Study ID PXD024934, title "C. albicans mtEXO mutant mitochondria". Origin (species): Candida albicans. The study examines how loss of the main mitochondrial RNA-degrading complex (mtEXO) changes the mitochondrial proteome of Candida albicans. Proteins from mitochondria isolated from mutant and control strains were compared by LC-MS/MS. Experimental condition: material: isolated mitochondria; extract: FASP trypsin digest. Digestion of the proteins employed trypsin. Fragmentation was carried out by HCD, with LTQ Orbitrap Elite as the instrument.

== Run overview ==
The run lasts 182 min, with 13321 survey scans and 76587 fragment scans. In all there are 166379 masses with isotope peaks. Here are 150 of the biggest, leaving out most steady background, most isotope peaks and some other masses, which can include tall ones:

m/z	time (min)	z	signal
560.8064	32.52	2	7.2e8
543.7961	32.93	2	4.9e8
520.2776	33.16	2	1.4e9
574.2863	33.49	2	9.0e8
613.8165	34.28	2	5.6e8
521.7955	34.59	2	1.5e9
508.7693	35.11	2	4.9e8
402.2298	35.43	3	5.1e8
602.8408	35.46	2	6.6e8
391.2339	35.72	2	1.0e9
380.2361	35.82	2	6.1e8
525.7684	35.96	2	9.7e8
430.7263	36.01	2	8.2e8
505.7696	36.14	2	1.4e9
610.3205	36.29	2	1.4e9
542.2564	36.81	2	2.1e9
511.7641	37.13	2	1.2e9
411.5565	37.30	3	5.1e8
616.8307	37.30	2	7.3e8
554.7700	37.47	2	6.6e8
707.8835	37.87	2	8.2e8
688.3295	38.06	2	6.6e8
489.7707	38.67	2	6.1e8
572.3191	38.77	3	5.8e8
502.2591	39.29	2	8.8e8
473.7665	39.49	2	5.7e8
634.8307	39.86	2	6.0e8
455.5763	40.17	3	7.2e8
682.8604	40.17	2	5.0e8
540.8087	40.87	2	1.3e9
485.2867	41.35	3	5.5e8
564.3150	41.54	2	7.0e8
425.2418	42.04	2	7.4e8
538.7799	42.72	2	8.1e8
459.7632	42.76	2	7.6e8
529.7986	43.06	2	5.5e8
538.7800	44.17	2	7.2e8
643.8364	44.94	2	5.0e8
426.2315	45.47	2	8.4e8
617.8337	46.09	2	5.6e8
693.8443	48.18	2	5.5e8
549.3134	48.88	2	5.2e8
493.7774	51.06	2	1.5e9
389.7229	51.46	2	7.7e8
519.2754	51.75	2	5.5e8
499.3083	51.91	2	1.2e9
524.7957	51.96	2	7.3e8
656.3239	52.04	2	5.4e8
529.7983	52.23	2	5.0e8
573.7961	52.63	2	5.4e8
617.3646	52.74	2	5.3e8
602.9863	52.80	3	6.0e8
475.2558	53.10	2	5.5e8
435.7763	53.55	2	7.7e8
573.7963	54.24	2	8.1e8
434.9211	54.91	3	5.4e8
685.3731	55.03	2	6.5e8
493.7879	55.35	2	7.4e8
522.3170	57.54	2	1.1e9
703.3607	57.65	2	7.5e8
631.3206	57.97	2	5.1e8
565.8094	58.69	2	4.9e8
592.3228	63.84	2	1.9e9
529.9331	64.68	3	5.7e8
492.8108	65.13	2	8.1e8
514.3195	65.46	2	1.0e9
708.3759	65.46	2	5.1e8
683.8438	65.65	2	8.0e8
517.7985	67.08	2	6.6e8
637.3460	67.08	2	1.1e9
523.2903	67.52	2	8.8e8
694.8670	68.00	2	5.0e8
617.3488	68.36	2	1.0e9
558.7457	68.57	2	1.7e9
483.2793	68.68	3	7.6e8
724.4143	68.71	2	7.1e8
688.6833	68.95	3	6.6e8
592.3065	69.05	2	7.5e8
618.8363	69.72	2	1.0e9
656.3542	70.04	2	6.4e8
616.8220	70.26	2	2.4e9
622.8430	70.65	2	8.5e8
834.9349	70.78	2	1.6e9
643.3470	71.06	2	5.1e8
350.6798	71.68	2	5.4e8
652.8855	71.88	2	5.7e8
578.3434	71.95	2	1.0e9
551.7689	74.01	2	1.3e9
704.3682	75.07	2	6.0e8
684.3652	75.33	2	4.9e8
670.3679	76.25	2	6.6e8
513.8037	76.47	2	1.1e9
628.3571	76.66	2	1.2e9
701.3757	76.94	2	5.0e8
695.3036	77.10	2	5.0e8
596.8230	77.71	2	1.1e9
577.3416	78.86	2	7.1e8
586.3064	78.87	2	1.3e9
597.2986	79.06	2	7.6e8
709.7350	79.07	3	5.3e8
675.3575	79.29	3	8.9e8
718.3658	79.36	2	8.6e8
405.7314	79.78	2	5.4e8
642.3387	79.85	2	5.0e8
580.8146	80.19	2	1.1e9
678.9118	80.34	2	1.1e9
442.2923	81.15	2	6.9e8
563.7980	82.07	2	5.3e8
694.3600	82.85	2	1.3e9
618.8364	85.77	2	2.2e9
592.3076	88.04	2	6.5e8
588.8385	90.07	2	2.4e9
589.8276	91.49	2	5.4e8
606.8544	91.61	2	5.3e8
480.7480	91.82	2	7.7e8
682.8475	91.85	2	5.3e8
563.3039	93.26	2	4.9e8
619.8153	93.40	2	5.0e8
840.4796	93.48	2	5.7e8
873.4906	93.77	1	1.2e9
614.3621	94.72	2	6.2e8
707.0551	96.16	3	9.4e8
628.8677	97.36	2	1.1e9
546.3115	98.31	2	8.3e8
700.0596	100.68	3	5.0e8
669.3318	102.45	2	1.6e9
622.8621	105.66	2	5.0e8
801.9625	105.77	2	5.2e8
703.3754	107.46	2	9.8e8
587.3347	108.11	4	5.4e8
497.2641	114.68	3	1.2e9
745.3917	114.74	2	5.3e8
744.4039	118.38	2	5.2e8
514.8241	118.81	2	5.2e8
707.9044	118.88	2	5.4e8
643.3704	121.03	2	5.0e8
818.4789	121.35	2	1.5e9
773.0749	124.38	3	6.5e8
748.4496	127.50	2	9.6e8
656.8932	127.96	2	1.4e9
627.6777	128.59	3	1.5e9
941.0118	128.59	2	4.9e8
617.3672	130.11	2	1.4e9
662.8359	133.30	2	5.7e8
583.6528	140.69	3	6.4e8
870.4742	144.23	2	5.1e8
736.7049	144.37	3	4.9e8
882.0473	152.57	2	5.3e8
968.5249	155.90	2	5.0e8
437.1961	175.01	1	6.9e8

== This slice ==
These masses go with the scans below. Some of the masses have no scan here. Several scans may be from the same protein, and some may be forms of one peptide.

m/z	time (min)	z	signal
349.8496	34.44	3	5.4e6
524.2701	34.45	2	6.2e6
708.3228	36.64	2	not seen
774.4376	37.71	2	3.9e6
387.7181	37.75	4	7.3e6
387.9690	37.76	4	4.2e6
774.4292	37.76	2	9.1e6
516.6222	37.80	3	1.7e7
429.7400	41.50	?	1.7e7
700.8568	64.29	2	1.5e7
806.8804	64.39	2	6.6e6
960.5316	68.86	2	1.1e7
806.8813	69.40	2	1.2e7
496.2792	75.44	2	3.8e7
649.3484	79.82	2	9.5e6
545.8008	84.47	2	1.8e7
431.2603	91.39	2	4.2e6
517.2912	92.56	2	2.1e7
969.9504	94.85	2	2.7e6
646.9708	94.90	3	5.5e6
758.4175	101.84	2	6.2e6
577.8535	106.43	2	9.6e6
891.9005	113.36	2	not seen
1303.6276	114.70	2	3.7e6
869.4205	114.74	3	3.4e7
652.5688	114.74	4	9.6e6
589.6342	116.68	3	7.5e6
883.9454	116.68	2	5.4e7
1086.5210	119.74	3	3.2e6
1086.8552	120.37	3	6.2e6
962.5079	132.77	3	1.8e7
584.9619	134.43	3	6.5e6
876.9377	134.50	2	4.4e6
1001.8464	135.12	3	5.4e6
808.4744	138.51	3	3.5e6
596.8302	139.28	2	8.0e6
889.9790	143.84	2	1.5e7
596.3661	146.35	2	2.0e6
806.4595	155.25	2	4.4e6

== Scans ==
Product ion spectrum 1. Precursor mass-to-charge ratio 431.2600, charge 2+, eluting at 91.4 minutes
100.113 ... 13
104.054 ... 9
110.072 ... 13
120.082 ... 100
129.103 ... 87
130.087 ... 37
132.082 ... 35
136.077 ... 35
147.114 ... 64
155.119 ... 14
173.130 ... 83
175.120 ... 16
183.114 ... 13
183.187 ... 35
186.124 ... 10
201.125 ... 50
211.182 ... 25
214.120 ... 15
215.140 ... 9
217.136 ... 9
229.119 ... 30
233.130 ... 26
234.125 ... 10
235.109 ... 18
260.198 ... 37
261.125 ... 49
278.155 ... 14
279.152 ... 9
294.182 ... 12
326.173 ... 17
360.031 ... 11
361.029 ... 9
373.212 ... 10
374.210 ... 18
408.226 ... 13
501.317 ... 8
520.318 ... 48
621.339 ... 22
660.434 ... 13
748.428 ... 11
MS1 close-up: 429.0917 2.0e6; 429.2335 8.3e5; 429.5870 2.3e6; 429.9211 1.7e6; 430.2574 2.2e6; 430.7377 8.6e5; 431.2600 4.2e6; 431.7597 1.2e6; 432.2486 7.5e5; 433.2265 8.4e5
Candidate: LDIPYIK, 98%
From: rRNA methyltransferase 1, mitochondrial (CAALFM_C204820WA, A0A1D8PHA0)
Annotation:
y1 147.11
y2 260.20
y4 520.32
y6 748.43
b2 229.12
y1-H2O 129.10
y1-NH3 130.09
a2 201.13
DIP internal 326.17
IPY internal 374.21
imm Y 136.08

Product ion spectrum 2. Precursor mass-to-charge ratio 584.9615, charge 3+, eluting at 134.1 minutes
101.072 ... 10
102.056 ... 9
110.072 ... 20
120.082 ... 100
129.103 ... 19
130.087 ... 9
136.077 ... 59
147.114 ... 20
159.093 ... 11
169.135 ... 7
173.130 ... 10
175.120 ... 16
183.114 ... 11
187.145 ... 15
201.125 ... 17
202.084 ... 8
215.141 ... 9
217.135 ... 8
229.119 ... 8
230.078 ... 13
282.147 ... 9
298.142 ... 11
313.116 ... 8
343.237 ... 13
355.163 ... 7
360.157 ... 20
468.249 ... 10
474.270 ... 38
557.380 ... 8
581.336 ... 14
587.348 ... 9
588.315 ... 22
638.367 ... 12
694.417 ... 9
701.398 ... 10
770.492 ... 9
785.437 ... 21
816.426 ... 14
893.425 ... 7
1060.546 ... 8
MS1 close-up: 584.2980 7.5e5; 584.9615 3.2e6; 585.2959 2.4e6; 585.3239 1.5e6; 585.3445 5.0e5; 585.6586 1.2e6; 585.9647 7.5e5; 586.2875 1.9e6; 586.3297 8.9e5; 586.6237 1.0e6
Candidate: NDTIFDYVFGTHPVK, 90%
From: rRNA methyltransferase 1, mitochondrial (CAALFM_C204820WA, A0A1D8PHA0)
Annotation:
y1 147.11
y3 343.24
y6 638.37
y7 785.44
b2 230.08
y1-H2O 129.10
y1-NH3 130.09
b3-H2O 313.12
a2 202.08
TI-CO internal 187.15
TI internal 215.14
imm H 110.07
imm F 120.08
imm Y 136.08
Apparently also in the isolation window: IGPAEILPFDINPTTR [z=3] - y1 175.12, b5 468.25, y4 474.27, b6 581.34, y5 588.32, b7 694.42, y6 701.40, y7 816.43, y9 1060.55

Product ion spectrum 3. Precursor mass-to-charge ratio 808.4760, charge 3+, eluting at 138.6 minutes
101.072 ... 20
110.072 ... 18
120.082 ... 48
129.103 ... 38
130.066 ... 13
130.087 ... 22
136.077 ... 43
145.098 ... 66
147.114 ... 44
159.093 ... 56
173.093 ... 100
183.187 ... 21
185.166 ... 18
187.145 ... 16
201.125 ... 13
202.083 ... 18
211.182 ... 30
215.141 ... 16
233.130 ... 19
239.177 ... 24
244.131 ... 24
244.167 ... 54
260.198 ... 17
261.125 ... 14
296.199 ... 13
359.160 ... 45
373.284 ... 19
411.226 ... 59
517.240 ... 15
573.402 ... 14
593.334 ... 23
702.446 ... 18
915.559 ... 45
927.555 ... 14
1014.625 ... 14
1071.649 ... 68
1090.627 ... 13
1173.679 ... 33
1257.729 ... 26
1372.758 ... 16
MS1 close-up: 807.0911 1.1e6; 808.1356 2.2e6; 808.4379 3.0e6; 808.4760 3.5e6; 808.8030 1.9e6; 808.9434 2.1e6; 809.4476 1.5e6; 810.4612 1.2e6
Candidate: not identified

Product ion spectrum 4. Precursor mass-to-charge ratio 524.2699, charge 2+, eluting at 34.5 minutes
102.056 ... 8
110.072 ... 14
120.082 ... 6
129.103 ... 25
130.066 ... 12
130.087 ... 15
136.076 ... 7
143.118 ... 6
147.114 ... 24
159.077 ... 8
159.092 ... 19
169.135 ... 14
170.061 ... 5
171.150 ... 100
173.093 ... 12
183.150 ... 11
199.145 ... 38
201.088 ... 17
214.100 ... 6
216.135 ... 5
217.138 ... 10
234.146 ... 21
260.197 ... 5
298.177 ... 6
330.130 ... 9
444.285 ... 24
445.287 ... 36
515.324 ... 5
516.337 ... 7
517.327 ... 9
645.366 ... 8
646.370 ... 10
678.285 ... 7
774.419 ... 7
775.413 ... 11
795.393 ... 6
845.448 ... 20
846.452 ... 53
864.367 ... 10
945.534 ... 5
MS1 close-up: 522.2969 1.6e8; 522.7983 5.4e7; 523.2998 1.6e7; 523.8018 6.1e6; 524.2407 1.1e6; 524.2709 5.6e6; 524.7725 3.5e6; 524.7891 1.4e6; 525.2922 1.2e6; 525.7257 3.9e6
Candidate: LMNHEYLK, 90%
From: non-specific serine/threonine protein kinase (YPK1, Q59QB9)
Annotation:
y1 147.11
y2 260.20
y1-H2O 129.10
y1-NH3 130.09
a2 217.14
imm E 102.06
imm H 110.07
imm Y 136.08

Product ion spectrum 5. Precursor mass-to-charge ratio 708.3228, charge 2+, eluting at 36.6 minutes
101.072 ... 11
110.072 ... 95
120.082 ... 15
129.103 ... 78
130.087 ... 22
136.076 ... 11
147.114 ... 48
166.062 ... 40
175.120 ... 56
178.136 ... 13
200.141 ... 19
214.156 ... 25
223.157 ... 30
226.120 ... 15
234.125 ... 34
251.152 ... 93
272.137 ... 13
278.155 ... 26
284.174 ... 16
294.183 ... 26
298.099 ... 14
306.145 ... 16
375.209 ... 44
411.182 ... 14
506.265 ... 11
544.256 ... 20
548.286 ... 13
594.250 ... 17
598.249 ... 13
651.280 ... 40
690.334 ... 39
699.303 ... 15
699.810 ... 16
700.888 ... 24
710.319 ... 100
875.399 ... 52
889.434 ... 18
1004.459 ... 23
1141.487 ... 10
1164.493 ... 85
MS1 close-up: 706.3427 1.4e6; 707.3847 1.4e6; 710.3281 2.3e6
Candidate: LHC(cam)DNNSVNWR with an M+1 precursor, 99%
From: 26S proteasome regulatory subunit 6A (RPT5, A0A1D8PMQ4)
Annotation:
y1 175.12
y7 889.43
y8 1004.46
y9 1164.49
y10 2+ 651.28
b2 251.15
b3 411.18
a2 223.16
prec-NH3 2+ 699.30
imm H 110.07
prec-NH3 2+ isotope 699.81

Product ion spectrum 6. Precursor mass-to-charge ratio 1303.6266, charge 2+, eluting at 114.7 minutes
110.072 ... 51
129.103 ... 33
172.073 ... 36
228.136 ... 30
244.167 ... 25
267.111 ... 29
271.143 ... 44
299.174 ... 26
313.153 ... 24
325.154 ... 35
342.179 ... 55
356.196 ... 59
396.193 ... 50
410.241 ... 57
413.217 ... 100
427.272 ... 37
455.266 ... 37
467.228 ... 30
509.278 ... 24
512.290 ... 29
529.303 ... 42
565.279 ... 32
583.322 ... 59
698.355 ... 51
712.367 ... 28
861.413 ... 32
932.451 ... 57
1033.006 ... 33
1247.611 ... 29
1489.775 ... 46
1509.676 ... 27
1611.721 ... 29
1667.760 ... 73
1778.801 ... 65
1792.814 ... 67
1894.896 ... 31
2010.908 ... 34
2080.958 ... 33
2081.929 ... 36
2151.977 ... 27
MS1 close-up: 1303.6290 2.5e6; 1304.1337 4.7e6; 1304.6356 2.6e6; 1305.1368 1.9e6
Candidate: ALNGVAADVQGTDFSEVAYDAVHEK, 99%
From: Cofilin (COF1, A0A1D8PMW6)
Annotation:
y3 413.22
y4 512.29
y5 583.32
y6 698.36
y7 861.41
y8 932.45
y11 1247.61
y13 1509.68
y15 1667.76
y17 1894.90
y19 2080.96
y20 2151.98
b3 299.17
b4 356.20
b5 455.27
b8 712.37
y1-H2O 129.10
y3-NH3 396.19
y16-NH3 1778.80
b6-NH3 509.28
a5 427.27
NG internal 172.07
LN internal 228.14
HE internal 267.11
NGV internal 271.14
NGVA internal 342.18
imm H 110.07

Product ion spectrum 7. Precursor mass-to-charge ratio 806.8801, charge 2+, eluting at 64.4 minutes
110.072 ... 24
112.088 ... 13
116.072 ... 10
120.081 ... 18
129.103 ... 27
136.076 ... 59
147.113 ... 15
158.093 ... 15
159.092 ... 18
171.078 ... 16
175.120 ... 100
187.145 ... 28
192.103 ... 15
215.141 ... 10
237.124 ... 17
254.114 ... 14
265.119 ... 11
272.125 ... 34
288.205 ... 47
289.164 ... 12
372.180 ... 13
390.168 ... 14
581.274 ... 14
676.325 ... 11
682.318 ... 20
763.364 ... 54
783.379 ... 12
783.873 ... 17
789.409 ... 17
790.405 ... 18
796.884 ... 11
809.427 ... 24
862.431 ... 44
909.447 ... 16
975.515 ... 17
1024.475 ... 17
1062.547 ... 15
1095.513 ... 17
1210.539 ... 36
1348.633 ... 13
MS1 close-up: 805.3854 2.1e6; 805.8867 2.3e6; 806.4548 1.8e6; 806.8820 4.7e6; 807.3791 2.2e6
Candidate: YTN(deam)GNSLVSSGEDIR, 90%; else YTNGN(deam)SLVSSGEDIR, 5%
From: Late endosome and vacuole interface protein 10 (CAALFM_C101950CA, Q59TA3)
Annotation for the leading candidate:
y1 175.12
y2 288.21
y6 676.33
y7 763.36
y8 862.43
y9 975.52
y10 1062.55
y13 1348.63
b2 265.12
b10 1024.48
b12 1210.54
y1-NH3 158.09
a2 237.12
imm R-NH3 112.09
imm Y 136.08

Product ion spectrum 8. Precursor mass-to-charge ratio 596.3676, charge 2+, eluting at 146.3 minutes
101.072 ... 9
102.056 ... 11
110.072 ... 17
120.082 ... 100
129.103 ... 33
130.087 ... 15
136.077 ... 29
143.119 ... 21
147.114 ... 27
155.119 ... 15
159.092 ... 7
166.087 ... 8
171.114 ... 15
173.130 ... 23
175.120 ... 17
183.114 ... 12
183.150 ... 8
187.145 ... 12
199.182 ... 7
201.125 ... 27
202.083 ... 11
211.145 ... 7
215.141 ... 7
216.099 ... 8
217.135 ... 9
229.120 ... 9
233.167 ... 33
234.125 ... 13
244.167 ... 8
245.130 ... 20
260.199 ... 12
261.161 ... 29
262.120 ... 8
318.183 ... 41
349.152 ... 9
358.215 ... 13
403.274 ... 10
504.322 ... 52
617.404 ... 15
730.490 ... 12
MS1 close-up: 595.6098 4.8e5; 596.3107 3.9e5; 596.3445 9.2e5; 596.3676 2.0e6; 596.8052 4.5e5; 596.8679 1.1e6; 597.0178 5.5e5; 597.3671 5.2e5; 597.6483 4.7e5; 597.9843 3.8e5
Candidate: LSNFILPFIK, 90%
From: Late endosome and vacuole interface protein 10 (CAALFM_C101950CA, Q59TA3)
Annotation:
y1 147.11
y2 260.20
y4 504.32
y5 617.40
y6 730.49
b2 201.13
y1-H2O 129.10
y1-NH3 130.09
b2-H2O 183.11
a2 173.13
SNF internal 349.15
LPF internal 358.22
imm F 120.08

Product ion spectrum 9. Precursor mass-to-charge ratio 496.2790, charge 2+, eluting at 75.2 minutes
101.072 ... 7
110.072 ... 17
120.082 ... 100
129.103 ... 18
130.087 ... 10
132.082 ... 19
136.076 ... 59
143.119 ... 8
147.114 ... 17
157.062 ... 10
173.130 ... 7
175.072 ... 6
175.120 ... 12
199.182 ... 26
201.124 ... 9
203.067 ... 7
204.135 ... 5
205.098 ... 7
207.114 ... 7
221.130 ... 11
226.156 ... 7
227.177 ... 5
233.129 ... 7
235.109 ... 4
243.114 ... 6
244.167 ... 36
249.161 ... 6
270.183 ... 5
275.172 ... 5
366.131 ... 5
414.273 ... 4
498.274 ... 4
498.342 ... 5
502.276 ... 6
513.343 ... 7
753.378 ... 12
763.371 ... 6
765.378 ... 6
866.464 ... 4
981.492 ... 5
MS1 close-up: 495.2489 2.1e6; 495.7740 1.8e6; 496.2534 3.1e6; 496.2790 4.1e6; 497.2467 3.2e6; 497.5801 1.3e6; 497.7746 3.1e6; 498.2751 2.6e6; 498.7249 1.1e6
Candidate: SDYLVGIPK, 99%
From: rRNA methyltransferase 1, mitochondrial (CAALFM_C204820WA, A0A1D8PHA0)
Annotation:
y1 147.11
y2 244.17
y4 414.27
y5 513.34
b2 203.07
b3 366.13
y1-H2O 129.10
y1-NH3 130.09
y2-H2O 226.16
a2 175.07
LVG internal 270.18
imm Y 136.08

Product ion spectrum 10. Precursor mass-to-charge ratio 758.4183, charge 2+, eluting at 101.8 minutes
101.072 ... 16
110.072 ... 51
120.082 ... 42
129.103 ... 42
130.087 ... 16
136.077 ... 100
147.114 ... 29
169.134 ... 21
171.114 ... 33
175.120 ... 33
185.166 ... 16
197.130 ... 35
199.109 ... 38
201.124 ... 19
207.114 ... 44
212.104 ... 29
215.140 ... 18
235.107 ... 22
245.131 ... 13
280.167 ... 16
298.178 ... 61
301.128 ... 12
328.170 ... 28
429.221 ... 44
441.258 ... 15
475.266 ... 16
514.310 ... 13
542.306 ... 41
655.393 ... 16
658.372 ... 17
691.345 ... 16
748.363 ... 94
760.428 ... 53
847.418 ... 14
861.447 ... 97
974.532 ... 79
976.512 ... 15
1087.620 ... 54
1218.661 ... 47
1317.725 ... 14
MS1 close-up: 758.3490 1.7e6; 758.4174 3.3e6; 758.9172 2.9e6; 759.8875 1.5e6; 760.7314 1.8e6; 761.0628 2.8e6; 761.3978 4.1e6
Candidate: TPVMLIIGSEGSGVR, 99%
From: rRNA methyltransferase 1, mitochondrial (CAALFM_C204820WA, A0A1D8PHA0)
Annotation:
y1 175.12
y5 475.27
y7 691.35
y8 748.36
y9 861.45
y10 974.53
y11 1087.62
y12 1218.66
y13 1317.73
b2 199.11
b3 298.18
b4 429.22
b5 542.31
b6 655.39
b3-H2O 280.17
a2 171.11
a5 514.31
PV-CO internal 169.13
PV internal 197.13
PVM internal 328.17
PVML internal 441.26

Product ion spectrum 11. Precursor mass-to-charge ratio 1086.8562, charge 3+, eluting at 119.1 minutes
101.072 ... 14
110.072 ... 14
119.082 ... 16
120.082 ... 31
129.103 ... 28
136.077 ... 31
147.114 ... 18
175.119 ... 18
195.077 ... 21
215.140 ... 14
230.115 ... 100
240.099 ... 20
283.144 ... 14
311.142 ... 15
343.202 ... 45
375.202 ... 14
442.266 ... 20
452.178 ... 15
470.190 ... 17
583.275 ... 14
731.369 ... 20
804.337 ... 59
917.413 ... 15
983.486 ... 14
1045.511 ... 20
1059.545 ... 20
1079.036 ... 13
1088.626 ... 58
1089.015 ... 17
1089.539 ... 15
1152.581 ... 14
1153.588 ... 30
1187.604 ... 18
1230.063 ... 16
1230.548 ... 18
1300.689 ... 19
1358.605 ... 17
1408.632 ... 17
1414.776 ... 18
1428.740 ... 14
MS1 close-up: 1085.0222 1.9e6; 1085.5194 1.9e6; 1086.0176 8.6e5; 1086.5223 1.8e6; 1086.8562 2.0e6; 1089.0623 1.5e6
Candidate: TQIVVEQTSTEQEYDAFLEKLPENEC(cam)R with an M+2 precursor, 90%
From: Cofilin (COF1, A0A1D8PMW6)
Annotation:
y1 175.12
y6 804.34
y7 917.41
y8 1045.51
y20 2+ 1230.06
y22 2+ 1358.61
b2 230.12
b3 343.20
b4 442.27
PENE internal 470.19
imm Q 101.07
imm F 120.08
imm Y 136.08

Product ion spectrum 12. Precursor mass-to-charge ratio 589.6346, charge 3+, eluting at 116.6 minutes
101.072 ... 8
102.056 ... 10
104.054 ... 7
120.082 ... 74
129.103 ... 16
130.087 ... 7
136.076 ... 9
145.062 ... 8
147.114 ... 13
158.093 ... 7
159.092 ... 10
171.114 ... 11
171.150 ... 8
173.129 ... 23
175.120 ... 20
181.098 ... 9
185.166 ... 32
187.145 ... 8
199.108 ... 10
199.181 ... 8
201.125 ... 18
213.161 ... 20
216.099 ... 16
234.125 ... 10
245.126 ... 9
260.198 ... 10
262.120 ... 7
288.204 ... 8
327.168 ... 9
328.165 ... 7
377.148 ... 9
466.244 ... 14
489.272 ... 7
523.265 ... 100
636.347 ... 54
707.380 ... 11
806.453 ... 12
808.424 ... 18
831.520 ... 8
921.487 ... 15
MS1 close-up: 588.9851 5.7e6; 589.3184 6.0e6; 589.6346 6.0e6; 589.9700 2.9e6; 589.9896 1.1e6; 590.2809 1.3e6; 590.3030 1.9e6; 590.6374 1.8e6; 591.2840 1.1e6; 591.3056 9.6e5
Candidate: SGVTVADESLTAFNDLK, 99%
From: Cofilin (COF1, A0A1D8PMW6)
Annotation:
y1 147.11
y2 260.20
y4 489.27
y5 636.35
y6 707.38
y7 808.42
b2 145.06
y1-H2O 129.10
y1-NH3 130.09
b4-H2O 327.17
FND internal 377.15
imm E 102.06
imm F 120.08

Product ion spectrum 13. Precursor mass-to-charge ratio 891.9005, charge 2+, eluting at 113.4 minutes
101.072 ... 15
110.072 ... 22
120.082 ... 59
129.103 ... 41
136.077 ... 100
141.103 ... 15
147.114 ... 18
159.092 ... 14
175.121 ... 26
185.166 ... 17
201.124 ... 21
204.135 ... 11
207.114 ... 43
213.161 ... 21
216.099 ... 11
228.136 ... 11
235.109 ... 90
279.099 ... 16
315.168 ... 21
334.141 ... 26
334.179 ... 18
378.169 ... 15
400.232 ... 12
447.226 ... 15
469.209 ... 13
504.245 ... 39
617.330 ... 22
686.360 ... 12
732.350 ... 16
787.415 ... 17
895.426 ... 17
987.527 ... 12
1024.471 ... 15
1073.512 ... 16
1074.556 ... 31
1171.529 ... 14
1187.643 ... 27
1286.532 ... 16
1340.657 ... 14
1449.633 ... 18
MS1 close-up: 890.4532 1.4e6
Candidate: YAVYDFEYDIGGGEGK, 99%
From: Cofilin (COF1, A0A1D8PMW6)
Annotation:
y1 147.11
y2 204.14
y5 447.23
y6 504.25
y7 617.33
y8 732.35
y9 895.43
y10 1024.47
y11 1171.53
y13 1449.63
b2 235.11
b3 334.18
y1-H2O 129.10
y3-H2O 315.17
a2 207.11
IGG internal 228.14
YD internal 279.10
VYD internal 378.17
imm F 120.08
imm Y 136.08
Apparently also in the isolation window: FADYVISSLTGGATPAGR [z=2] - y1 175.12, b3 334.14, y4 400.23, y8 686.36, y9 787.42, y11 987.53, y12 1074.56, y13 1187.64

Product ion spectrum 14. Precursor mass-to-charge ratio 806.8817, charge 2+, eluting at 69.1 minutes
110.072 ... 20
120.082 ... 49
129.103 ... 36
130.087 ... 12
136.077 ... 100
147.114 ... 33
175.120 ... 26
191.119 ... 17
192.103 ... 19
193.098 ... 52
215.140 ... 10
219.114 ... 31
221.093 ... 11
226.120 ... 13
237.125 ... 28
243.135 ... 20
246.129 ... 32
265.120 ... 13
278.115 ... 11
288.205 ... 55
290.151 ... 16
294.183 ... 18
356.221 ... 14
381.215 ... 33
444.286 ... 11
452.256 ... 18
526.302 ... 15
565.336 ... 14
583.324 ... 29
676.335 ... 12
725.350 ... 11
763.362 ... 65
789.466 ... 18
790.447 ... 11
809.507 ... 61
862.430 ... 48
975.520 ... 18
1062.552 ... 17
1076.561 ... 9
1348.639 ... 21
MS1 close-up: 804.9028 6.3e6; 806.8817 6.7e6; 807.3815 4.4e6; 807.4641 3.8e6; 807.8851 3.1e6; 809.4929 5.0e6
Same precursor as scan 7, but 5 min later. Recurring here: that scan's y1, y2, y6, y7, y8, y9, y10 and y13.
Candidate: YTN(deam)GNSLVSSGEDIR, 85%; else YTNGN(deam)SLVSSGEDIR, 5%
From: Late endosome and vacuole interface protein 10 (CAALFM_C101950CA, Q59TA3)
Annotation for the leading candidate:
y1 175.12
y2 288.21
y6 676.34
y7 763.36
y8 862.43
y9 975.52
y10 1062.55
y13 1348.64
y14 2+ 725.35
b2 265.12
a2 237.13
imm Y 136.08

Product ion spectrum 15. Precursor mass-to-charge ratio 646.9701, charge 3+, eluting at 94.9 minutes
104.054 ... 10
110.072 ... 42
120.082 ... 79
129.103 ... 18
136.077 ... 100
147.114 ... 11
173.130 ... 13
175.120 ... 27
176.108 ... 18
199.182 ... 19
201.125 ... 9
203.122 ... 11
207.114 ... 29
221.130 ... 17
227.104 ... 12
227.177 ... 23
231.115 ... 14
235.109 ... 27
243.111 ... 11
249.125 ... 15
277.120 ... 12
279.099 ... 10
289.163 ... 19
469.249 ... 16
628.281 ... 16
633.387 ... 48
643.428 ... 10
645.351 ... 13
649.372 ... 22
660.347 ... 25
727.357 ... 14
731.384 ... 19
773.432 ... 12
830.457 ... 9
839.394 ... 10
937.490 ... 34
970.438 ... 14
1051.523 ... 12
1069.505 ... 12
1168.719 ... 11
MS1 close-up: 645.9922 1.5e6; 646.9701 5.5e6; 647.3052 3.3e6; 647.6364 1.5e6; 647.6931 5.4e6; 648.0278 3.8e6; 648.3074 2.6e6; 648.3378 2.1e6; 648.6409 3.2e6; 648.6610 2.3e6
Compared with scan 13, the neutral mass is about 156.10 Da heavier. Recurring here: that scan's b2. Shifted by that mass: that scan's y6 to 660.35 (y7 here), y7 to 773.43 (y8 here), y9 to 1051.52 (y10 here).
Candidate: YAVYDFEYDIGGGEGKR, 90%
From: Cofilin (COF1, A0A1D8PMW6)
Annotation:
y1 175.12
y7 660.35
y8 773.43
y10 1051.52
b2 235.11
a2 207.11
imm F 120.08
imm Y 136.08

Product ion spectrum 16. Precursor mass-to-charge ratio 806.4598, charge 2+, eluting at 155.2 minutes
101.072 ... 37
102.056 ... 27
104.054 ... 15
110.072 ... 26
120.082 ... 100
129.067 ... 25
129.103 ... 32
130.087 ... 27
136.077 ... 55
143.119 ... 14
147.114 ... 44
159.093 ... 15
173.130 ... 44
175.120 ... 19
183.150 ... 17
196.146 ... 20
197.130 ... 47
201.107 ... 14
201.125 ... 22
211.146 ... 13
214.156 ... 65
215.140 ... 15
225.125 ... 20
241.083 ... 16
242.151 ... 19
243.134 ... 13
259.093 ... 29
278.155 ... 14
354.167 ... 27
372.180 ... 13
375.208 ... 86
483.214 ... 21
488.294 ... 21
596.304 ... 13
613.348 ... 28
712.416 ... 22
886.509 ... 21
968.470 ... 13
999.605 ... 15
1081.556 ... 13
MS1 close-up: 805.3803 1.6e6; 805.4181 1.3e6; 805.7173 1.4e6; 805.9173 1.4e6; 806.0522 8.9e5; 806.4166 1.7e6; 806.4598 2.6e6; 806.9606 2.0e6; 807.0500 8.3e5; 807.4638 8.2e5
Candidate: QIEELIEAVVLPMK, 99%
From: 26S proteasome regulatory subunit 6A (RPT5, A0A1D8PMQ4)
Annotation:
y1 147.11
y2 278.16
y3 375.21
y4 488.29
y8 886.51
y9 999.61
b2 242.15
y1-H2O 129.10
y1-NH3 130.09
b2-NH3 225.13
b3-NH3 354.17
b4-NH3 483.21
a1 101.07
a2 214.16
LP-CO internal 183.15
LP internal 211.15
IE-CO internal 215.14
EE-H2O internal 241.08
IE internal 243.13
EE internal 259.09
IEE internal 372.18
imm E 102.06
imm M 104.05

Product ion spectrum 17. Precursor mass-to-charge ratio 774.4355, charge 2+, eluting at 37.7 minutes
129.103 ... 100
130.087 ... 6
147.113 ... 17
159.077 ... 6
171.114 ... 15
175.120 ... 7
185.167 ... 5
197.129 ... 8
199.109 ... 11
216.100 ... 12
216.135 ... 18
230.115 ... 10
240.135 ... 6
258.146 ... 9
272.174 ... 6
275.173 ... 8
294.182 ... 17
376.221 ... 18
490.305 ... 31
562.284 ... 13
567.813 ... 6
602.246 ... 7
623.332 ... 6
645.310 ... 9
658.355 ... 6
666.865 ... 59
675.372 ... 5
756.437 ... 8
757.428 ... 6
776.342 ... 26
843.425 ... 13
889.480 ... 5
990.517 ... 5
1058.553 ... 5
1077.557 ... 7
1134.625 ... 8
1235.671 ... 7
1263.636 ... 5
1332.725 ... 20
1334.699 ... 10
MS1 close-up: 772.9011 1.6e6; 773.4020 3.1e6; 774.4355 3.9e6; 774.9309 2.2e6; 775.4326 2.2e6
Candidate: SKPTSSNDLKPVFK, 85%
From: rRNA methyltransferase 1, mitochondrial (CAALFM_C204820WA, A0A1D8PHA0)
Annotation:
y1 147.11
y2 294.18
y4 490.31
y10 1134.63
y10 2+ 567.81
y11 1235.67
y12 1332.73
y12 2+ 666.87
b2 216.14
b10 1058.55
y1-H2O 129.10
y1-NH3 130.09
y3-NH3 376.22
y12-NH3 2+ 658.36
b2-NH3 199.11
PV internal 197.13
PTSSND internal 602.25

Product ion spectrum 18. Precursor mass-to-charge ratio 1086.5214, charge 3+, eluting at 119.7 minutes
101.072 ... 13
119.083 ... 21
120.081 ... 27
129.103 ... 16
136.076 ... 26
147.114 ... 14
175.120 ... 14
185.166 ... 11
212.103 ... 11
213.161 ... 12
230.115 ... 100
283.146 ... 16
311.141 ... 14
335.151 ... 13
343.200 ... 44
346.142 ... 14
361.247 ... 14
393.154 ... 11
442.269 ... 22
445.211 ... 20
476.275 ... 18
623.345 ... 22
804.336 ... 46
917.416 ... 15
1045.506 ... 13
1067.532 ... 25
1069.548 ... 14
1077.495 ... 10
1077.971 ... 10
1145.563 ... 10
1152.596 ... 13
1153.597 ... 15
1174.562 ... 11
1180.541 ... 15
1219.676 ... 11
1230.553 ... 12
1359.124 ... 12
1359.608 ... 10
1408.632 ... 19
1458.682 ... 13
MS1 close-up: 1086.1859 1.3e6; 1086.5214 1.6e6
Candidate: TQIVVEQTSTEQ(deam)EYDAFLEKLPENEC(cam)R, 60%; else TQIVVEQTSTEQEYDAFLEKLPENEC(cam)R with an M+1 precursor, 15%
From: Cofilin (COF1, A0A1D8PMW6), if the peptide is right
Annotation for the leading candidate:
y1 175.12
y2 335.15
y6 804.34
y7 917.42
y8 1045.51
y9 1174.56
y20 2+ 1230.55
y23 2+ 1408.63
b2 230.12
b3 343.20
b4 442.27
b2-H2O 212.10
b10-H2O 1069.55
IV-CO internal 185.17
IV internal 213.16
imm Q 101.07
imm F 120.08
imm Y 136.08

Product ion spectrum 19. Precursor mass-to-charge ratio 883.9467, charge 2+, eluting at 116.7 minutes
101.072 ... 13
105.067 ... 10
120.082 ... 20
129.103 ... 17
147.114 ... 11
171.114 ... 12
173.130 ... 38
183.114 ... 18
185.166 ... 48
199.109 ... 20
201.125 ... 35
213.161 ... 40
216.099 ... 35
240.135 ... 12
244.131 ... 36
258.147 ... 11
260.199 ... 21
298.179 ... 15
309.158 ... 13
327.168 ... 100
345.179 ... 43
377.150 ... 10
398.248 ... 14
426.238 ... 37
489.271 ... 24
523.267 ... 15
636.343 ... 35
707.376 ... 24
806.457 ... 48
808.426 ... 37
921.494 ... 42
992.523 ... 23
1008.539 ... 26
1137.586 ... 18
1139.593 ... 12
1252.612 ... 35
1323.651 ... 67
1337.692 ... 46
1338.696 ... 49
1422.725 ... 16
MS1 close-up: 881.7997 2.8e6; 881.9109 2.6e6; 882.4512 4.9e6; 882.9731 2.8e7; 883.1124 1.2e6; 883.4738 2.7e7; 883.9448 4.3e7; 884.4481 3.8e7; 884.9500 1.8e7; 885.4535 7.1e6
Same neutral mass as scan 12, at another charge and at about the same time. Recurring here: scan 12's y1, y2, y4, y5, y6 and y7.
Candidate: SGVTVADESLTAFNDLK, 99%
From: Cofilin (COF1, A0A1D8PMW6)
Annotation:
y1 147.11
y2 260.20
y4 489.27
y5 636.34
y6 707.38
y7 808.43
y9 1008.54
y10 1137.59
y11 1252.61
y12 1323.65
y13 1422.73
b3 244.13
b4 345.18
y1-H2O 129.10
b4-H2O 327.17
b5-H2O 426.24
VA internal 171.11
VT-CO internal 173.13
VT-H2O internal 183.11
VT internal 201.13
GVT-H2O internal 240.14
GVT internal 258.15
FND internal 377.15
imm F 120.08

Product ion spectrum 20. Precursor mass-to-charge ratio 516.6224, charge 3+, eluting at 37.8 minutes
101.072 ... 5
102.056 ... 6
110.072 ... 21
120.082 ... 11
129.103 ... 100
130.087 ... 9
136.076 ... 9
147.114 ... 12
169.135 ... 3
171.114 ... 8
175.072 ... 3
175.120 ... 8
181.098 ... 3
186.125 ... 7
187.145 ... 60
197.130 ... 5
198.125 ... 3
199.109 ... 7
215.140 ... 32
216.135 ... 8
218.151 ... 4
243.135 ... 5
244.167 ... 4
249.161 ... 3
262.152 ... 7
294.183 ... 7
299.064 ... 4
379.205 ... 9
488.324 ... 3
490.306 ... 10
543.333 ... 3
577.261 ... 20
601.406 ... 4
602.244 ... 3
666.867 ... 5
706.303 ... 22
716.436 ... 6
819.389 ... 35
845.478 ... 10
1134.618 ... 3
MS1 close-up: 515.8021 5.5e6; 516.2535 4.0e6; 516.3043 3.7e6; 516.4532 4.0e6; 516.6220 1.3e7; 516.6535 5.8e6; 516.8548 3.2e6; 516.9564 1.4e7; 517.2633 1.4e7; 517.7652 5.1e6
Same neutral mass as scan 17, in a different charge state and at about the same time. The peaks in common include that scan's b2, y1, y2, y4, y10 and y12 2+.
Candidate: SKPTSSNDLKPVFK, 90%
From: rRNA methyltransferase 1, mitochondrial (CAALFM_C204820WA, A0A1D8PHA0)
Annotation:
y1 147.11
y2 294.18
y3 2+ 197.13
y4 490.31
y10 1134.62
y12 2+ 666.87
b2 216.14
y1-H2O 129.10
y1-NH3 130.09
b2-H2O 198.13
b2-NH3 199.11
imm F 120.08

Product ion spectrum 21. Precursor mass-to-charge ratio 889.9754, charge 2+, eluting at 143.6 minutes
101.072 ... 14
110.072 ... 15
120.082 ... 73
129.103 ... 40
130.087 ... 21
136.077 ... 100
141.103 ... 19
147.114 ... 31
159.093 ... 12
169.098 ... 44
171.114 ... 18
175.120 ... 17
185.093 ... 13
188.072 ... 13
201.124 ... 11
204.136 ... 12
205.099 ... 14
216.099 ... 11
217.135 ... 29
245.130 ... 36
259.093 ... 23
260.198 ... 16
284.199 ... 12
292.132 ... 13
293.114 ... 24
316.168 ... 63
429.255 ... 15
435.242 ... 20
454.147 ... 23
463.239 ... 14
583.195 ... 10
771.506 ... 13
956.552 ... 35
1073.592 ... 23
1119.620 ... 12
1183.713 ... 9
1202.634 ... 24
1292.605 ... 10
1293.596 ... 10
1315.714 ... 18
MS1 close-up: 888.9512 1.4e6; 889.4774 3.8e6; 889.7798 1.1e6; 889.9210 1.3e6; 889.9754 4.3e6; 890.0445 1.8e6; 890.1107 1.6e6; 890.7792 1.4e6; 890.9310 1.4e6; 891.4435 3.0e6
Candidate: FPAFLEGTDAQDLLIK with an M+1 precursor, 99%
From: non-specific serine/threonine protein kinase (YPK1, Q59QB9)
Annotation:
y1 147.11
y2 260.20
y10 1073.59
y11 1202.63
y12 1315.71
b2 245.13
b3 316.17
b4 463.24
y1-H2O 129.10
y1-NH3 130.09
a2 217.14
a4 435.24
PAFL internal 429.26
imm Q 101.07
imm F 120.08

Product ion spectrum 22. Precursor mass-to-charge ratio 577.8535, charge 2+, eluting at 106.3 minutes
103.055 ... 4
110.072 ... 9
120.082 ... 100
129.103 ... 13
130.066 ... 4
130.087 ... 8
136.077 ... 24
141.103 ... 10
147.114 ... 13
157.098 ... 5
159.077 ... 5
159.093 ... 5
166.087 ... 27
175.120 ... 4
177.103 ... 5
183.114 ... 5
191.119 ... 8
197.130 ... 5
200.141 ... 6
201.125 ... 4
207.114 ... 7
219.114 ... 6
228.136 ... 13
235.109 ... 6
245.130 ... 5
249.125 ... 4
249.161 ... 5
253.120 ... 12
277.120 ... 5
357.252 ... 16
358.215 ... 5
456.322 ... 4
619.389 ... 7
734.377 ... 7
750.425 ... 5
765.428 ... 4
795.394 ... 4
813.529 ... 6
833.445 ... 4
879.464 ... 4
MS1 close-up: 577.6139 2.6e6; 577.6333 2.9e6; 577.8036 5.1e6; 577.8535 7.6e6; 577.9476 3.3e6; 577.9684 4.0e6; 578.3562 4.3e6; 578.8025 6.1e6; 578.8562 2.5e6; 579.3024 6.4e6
Candidate: INNPFIVPLK, 99%
From: non-specific serine/threonine protein kinase (YPK1, Q59QB9)
Annotation:
y1 147.11
y3 357.25
y4 456.32
y7 813.53
b2 228.14
y1-H2O 129.10
y1-NH3 130.09
a2 200.14
VP internal 197.13
PF internal 245.13
PFI internal 358.22
imm F 120.08

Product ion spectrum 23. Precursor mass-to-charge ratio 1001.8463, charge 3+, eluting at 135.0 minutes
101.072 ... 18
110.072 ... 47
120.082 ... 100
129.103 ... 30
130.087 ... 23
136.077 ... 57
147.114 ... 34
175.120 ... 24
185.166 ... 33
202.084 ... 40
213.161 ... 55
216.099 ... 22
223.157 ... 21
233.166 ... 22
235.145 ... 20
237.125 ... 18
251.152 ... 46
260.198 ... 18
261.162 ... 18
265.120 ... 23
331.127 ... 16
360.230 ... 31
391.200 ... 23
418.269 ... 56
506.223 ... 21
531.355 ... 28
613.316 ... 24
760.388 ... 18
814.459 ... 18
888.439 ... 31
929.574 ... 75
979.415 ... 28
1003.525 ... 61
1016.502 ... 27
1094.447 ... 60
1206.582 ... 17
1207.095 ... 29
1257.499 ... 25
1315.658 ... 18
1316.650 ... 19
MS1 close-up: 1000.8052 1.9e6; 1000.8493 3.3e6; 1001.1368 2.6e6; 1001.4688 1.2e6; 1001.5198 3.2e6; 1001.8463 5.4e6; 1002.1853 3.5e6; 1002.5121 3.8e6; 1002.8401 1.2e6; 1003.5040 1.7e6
Candidate: HLFTNFQQGQGTGSDGGNNIGDLLIGTIK with an M+1 precursor, 85%
From: non-specific serine/threonine protein kinase (YPK1, Q59QB9)
Annotation:
y1 147.11
y2 260.20
y4 418.27
y5 531.36
y9 929.57
b2 251.15
b5 613.32
b6 760.39
b7 888.44
b8 1016.50
y1-H2O 129.10
y1-NH3 130.09
a2 223.16
TN internal 216.10
LF-CO internal 233.17
LF internal 261.16
imm Q 101.07
imm H 110.07
imm F 120.08

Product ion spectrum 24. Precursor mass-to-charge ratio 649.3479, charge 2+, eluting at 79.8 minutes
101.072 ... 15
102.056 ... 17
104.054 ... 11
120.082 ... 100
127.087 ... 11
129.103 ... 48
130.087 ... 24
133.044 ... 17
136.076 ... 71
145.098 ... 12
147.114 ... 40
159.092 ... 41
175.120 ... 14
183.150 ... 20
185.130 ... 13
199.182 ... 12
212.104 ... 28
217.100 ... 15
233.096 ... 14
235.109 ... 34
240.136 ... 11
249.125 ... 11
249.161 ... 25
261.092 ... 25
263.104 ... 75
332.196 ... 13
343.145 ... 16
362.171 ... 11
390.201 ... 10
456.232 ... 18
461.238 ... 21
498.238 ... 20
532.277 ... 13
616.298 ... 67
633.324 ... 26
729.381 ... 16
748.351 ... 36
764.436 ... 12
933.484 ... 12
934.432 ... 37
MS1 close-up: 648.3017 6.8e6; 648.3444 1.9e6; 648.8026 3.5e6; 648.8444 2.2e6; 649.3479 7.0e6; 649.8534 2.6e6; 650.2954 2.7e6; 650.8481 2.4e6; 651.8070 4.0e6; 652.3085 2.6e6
Candidate: LPNMLIPENEK, 99%
From: non-specific serine/threonine protein kinase (YPK1, Q59QB9)
Annotation:
y1 147.11
y3 390.20
y5 616.30
y6 729.38
b4 456.23
y1-H2O 129.10
y1-NH3 130.09
a2 183.15
PNM internal 343.15
imm E 102.06
imm M 104.05

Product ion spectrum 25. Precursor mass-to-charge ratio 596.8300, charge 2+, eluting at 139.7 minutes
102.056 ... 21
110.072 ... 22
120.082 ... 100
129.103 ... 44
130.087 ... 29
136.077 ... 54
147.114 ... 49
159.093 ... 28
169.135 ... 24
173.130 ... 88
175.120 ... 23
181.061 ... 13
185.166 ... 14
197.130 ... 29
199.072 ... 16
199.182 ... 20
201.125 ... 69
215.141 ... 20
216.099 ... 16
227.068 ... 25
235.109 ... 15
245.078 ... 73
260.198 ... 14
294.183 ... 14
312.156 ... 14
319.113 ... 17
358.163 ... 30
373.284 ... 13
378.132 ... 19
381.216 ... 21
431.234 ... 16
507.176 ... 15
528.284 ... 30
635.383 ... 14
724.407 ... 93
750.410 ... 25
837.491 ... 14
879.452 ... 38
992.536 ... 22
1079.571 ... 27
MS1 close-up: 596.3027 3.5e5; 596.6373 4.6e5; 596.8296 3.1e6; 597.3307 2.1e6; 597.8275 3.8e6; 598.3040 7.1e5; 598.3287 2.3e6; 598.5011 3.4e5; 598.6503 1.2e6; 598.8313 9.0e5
Candidate: LSIEDFDLLK, 99%
From: non-specific serine/threonine protein kinase (YPK1, Q59QB9)
Annotation:
y1 147.11
y2 260.20
y3 373.28
y5 635.38
y6 750.41
y7 879.45
y8 992.54
y9 1079.57
b2 201.13
y1-H2O 129.10
y1-NH3 130.09
a2 173.13
IED internal 358.16
DFD internal 378.13
EDFD internal 507.18
imm E 102.06
imm F 120.08

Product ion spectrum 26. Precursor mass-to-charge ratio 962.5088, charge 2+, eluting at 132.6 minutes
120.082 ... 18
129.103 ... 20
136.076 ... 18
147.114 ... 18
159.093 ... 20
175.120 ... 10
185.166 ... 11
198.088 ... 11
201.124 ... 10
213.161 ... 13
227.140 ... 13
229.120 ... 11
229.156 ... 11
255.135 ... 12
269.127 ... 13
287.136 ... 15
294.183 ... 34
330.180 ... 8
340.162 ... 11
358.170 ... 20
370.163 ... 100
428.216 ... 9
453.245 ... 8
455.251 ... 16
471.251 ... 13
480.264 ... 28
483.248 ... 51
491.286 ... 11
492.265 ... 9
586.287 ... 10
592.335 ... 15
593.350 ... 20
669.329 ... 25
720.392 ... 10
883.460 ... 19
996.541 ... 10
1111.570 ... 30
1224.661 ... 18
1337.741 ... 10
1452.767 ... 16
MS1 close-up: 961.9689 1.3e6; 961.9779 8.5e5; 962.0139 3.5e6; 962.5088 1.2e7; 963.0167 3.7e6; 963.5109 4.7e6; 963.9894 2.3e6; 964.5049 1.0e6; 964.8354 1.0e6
Candidate: ASAGALDLIDIYQTGSSLK with an M+1 precursor, 98%
From: rRNA methyltransferase 1, mitochondrial (CAALFM_C204820WA, A0A1D8PHA0)
Annotation:
y1 147.11
y5 491.29
y6 592.34
y7 720.39
y8 883.46
y9 996.54
y10 1111.57
y11 1224.66
y12 1337.74
y13 1452.77
b4 287.14
b5 358.17
b7 586.29
y1-H2O 129.10
b4-H2O 269.13
b5-H2O 340.16
b6-H2O 453.25
a5 330.18
imm Y 136.08

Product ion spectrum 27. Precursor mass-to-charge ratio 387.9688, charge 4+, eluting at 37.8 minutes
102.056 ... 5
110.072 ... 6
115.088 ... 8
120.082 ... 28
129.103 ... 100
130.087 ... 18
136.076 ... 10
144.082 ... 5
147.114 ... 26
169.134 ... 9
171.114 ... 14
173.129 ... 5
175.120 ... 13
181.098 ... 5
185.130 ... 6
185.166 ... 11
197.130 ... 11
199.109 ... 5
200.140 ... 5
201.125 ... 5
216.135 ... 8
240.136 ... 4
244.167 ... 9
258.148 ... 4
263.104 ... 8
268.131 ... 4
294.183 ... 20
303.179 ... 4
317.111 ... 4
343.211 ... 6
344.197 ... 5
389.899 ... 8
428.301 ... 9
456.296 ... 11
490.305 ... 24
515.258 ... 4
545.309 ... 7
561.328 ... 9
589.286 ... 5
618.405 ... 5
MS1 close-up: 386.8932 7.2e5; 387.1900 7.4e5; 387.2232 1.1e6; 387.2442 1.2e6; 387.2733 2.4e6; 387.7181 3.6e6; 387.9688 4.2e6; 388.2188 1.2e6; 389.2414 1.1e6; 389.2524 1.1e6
Candidate: SKPTSSNDLKPVFK with an M+1 precursor, 90%
From: rRNA methyltransferase 1, mitochondrial (CAALFM_C204820WA, A0A1D8PHA0)
Annotation:
y1 147.11
y2 294.18
y3 2+ 197.13
y4 490.31
y5 618.41
b2 216.14
y1-H2O 129.10
y1-NH3 130.09
b2-NH3 199.11
SND internal 317.11
PVF internal 344.20
imm F 120.08

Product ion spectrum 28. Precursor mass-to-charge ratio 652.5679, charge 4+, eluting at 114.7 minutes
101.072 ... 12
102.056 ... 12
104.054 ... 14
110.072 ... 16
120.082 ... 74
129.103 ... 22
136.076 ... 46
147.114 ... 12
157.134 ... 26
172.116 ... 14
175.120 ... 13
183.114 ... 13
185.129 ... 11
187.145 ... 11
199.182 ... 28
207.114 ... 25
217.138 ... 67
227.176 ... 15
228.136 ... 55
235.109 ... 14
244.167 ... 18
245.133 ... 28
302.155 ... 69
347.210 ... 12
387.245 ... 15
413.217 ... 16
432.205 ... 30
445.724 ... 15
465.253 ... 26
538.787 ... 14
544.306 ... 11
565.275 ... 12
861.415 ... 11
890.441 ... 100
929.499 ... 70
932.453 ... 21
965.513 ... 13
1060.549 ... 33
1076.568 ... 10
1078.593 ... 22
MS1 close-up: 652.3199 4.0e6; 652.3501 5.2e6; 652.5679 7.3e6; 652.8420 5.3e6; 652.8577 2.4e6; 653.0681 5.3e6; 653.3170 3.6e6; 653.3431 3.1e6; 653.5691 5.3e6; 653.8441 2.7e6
Candidate: ALNGVAADVQGTDFSEVAYDAVHEK with an M+1 precursor, 50%; else ALN(deam)GVAADVQGTDFSEVAYDAVHEK, 5%
From: Cofilin (COF1, A0A1D8PMW6), if the peptide is right
Annotation for the leading candidate:
y1 147.11
y3 413.22
y3 2+ 207.11
y7 861.42
y8 932.45
b2 185.13
y1-H2O 129.10
a2 157.13
GVA internal 228.14
imm Q 101.07
imm E 102.06
imm H 110.07
imm F 120.08
imm Y 136.08

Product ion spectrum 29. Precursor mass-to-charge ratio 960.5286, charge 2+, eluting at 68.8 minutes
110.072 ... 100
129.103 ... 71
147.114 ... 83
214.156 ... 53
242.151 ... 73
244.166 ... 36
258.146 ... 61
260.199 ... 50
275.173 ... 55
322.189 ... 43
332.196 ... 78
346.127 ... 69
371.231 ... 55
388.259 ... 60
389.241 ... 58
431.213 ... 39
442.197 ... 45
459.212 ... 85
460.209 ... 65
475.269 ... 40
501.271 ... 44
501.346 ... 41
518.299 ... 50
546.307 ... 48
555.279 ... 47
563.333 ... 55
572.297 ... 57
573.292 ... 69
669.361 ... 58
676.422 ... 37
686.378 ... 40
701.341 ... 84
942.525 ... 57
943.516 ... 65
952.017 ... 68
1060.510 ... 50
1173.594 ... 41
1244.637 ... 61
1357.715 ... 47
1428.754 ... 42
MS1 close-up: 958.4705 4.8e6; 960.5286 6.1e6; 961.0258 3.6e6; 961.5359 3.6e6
Candidate: QILHALAINANNESVGQK, 90%
From: non-specific serine/threonine protein kinase (YPK1, Q59QB9)
Annotation:
y1 147.11
y2 275.17
y3 332.20
y5 518.30
y10 1060.51
y11 1173.59
y12 1244.64
y13 1357.72
y14 1428.75
b2 242.15
b5 563.33
b6 676.42
y1-H2O 129.10
y2-NH3 258.15
y5-NH3 501.27
b4-NH3 475.27
b5-NH3 546.31
a2 214.16
prec-NH3 2+ 952.02
LHA internal 322.19
imm H 110.07

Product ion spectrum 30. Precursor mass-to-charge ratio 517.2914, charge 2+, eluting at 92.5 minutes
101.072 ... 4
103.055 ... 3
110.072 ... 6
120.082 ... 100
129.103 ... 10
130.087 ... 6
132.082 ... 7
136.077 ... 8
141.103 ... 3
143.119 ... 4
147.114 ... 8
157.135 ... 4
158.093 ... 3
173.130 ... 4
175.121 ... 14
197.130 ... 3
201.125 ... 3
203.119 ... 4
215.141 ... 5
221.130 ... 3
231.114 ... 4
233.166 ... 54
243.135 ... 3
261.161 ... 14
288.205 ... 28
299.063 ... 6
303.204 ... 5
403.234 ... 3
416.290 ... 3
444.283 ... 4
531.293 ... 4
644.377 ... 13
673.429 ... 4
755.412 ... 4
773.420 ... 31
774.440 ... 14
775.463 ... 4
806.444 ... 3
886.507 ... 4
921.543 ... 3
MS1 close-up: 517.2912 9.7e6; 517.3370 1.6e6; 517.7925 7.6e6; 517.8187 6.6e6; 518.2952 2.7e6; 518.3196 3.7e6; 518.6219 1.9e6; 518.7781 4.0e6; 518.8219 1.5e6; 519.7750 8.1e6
Candidate: FIELQDLR, 99%
From: rRNA methyltransferase 1, mitochondrial (CAALFM_C204820WA, A0A1D8PHA0)
Annotation:
y1 175.12
y2 288.21
y3 403.23
y4 531.29
y5 644.38
y6 773.42
y7 886.51
b2 261.16
y1-NH3 158.09
y6-H2O 755.41
a2 233.17
IE-CO internal 215.14
IE internal 243.14
imm Q 101.07
imm F 120.08

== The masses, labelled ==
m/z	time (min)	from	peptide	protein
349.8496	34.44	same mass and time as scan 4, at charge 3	LMNHEYLK	YPK1
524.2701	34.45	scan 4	LMNHEYLK	YPK1
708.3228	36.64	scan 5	LHC(cam)DNNSVNWR with an M+1 precursor	RPT5
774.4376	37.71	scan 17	SKPTSSNDLKPVFK	rRNA methyltransferase 1, mitochondrial (A0A1D8PHA0)
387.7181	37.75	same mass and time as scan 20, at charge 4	SKPTSSNDLKPVFK	rRNA methyltransferase 1, mitochondrial (A0A1D8PHA0)
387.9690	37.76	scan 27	SKPTSSNDLKPVFK with an M+1 precursor	rRNA methyltransferase 1, mitochondrial (A0A1D8PHA0)
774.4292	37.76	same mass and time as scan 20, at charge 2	SKPTSSNDLKPVFK	rRNA methyltransferase 1, mitochondrial (A0A1D8PHA0)
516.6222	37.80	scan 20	SKPTSSNDLKPVFK	rRNA methyltransferase 1, mitochondrial (A0A1D8PHA0)
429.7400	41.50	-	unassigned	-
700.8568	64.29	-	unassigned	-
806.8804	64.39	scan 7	YTN(deam)GNSLVSSGEDIR (site uncertain)	Late endosome and vacuole interface protein 10 (Q59TA3)
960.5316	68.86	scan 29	QILHALAINANNESVGQK	YPK1
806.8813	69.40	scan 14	YTN(deam)GNSLVSSGEDIR	Late endosome and vacuole interface protein 10 (Q59TA3)
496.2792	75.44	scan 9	SDYLVGIPK	rRNA methyltransferase 1, mitochondrial (A0A1D8PHA0)
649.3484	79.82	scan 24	LPNMLIPENEK	YPK1
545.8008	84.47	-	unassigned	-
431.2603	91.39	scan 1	LDIPYIK	rRNA methyltransferase 1, mitochondrial (A0A1D8PHA0)
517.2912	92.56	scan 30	FIELQDLR	rRNA methyltransferase 1, mitochondrial (A0A1D8PHA0)
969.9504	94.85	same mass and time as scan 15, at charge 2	YAVYDFEYDIGGGEGKR	COF1
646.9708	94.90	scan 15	YAVYDFEYDIGGGEGKR	COF1
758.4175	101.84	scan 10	TPVMLIIGSEGSGVR	rRNA methyltransferase 1, mitochondrial (A0A1D8PHA0)
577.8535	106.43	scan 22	INNPFIVPLK	YPK1
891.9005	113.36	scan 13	YAVYDFEYDIGGGEGK	COF1
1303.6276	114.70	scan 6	ALNGVAADVQGTDFSEVAYDAVHEK	COF1
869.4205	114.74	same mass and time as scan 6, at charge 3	ALNGVAADVQGTDFSEVAYDAVHEK	COF1
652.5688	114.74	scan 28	ALNGVAADVQGTDFSEVAYDAVHEK with an M+1 precursor (uncertain)	COF1, if the peptide is right
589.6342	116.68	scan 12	SGVTVADESLTAFNDLK	COF1
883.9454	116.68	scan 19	SGVTVADESLTAFNDLK	COF1
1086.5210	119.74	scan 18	TQIVVEQTSTEQ(deam)EYDAFLEKLPENEC(cam)R (uncertain)	COF1, if the peptide is right
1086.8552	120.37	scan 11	TQIVVEQTSTEQEYDAFLEKLPENEC(cam)R with an M+2 precursor	COF1
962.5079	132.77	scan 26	ASAGALDLIDIYQTGSSLK with an M+1 precursor	rRNA methyltransferase 1, mitochondrial (A0A1D8PHA0)
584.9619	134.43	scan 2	NDTIFDYVFGTHPVK	rRNA methyltransferase 1, mitochondrial (A0A1D8PHA0)
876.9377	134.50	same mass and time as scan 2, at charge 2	NDTIFDYVFGTHPVK	rRNA methyltransferase 1, mitochondrial (A0A1D8PHA0)
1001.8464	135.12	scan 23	HLFTNFQQGQGTGSDGGNNIGDLLIGTIK with an M+1 precursor	YPK1
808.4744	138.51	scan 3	unassigned	-
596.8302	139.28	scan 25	LSIEDFDLLK	YPK1
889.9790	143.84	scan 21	FPAFLEGTDAQDLLIK with an M+1 precursor	YPK1
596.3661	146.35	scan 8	LSNFILPFIK	Late endosome and vacuole interface protein 10 (Q59TA3)
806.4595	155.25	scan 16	QIEELIEAVVLPMK	RPT5

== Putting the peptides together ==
- Scans 1, 2, 9, 10, 17, 20, 26, 27 and 30: 7 peptides of rRNA methyltransferase 1, mitochondrial (CAALFM_C204820WA, A0A1D8PHA0). These scans cover residues 17-30, 150-164, 227-233, 329-347, 403-410, 416-430 and 437-445 of its 471 residues.
- Scans 4, 21, 22, 23, 24, 25 and 29: 7 peptides of non-specific serine/threonine protein kinase (YPK1, Q59QB9). These scans cover residues 168-185, 289-299, 304-332, 346-353, 386-395, 446-455 and 608-623 of its 712 residues.
- Scans 5 and 16: 2 peptides of 26S proteasome regulatory subunit 6A (RPT5, A0A1D8PMQ4). These scans cover residues 184-197 and 363-373 of its 430 residues.
- Scans 6, 11, 12, 13, 15 and 19: 5 peptides of Cofilin (COF1, A0A1D8PMW6). These scans cover residues 4-20, 37-80 and 111-135 of its 141 residues. Scans 18 and 28 may belong here too.
- Scans 7, 8 and 14: 2 peptides of Late endosome and vacuole interface protein 10 (CAALFM_C101950CA, Q59TA3). These scans cover residues 69-83 and 129-138 of its 181 residues.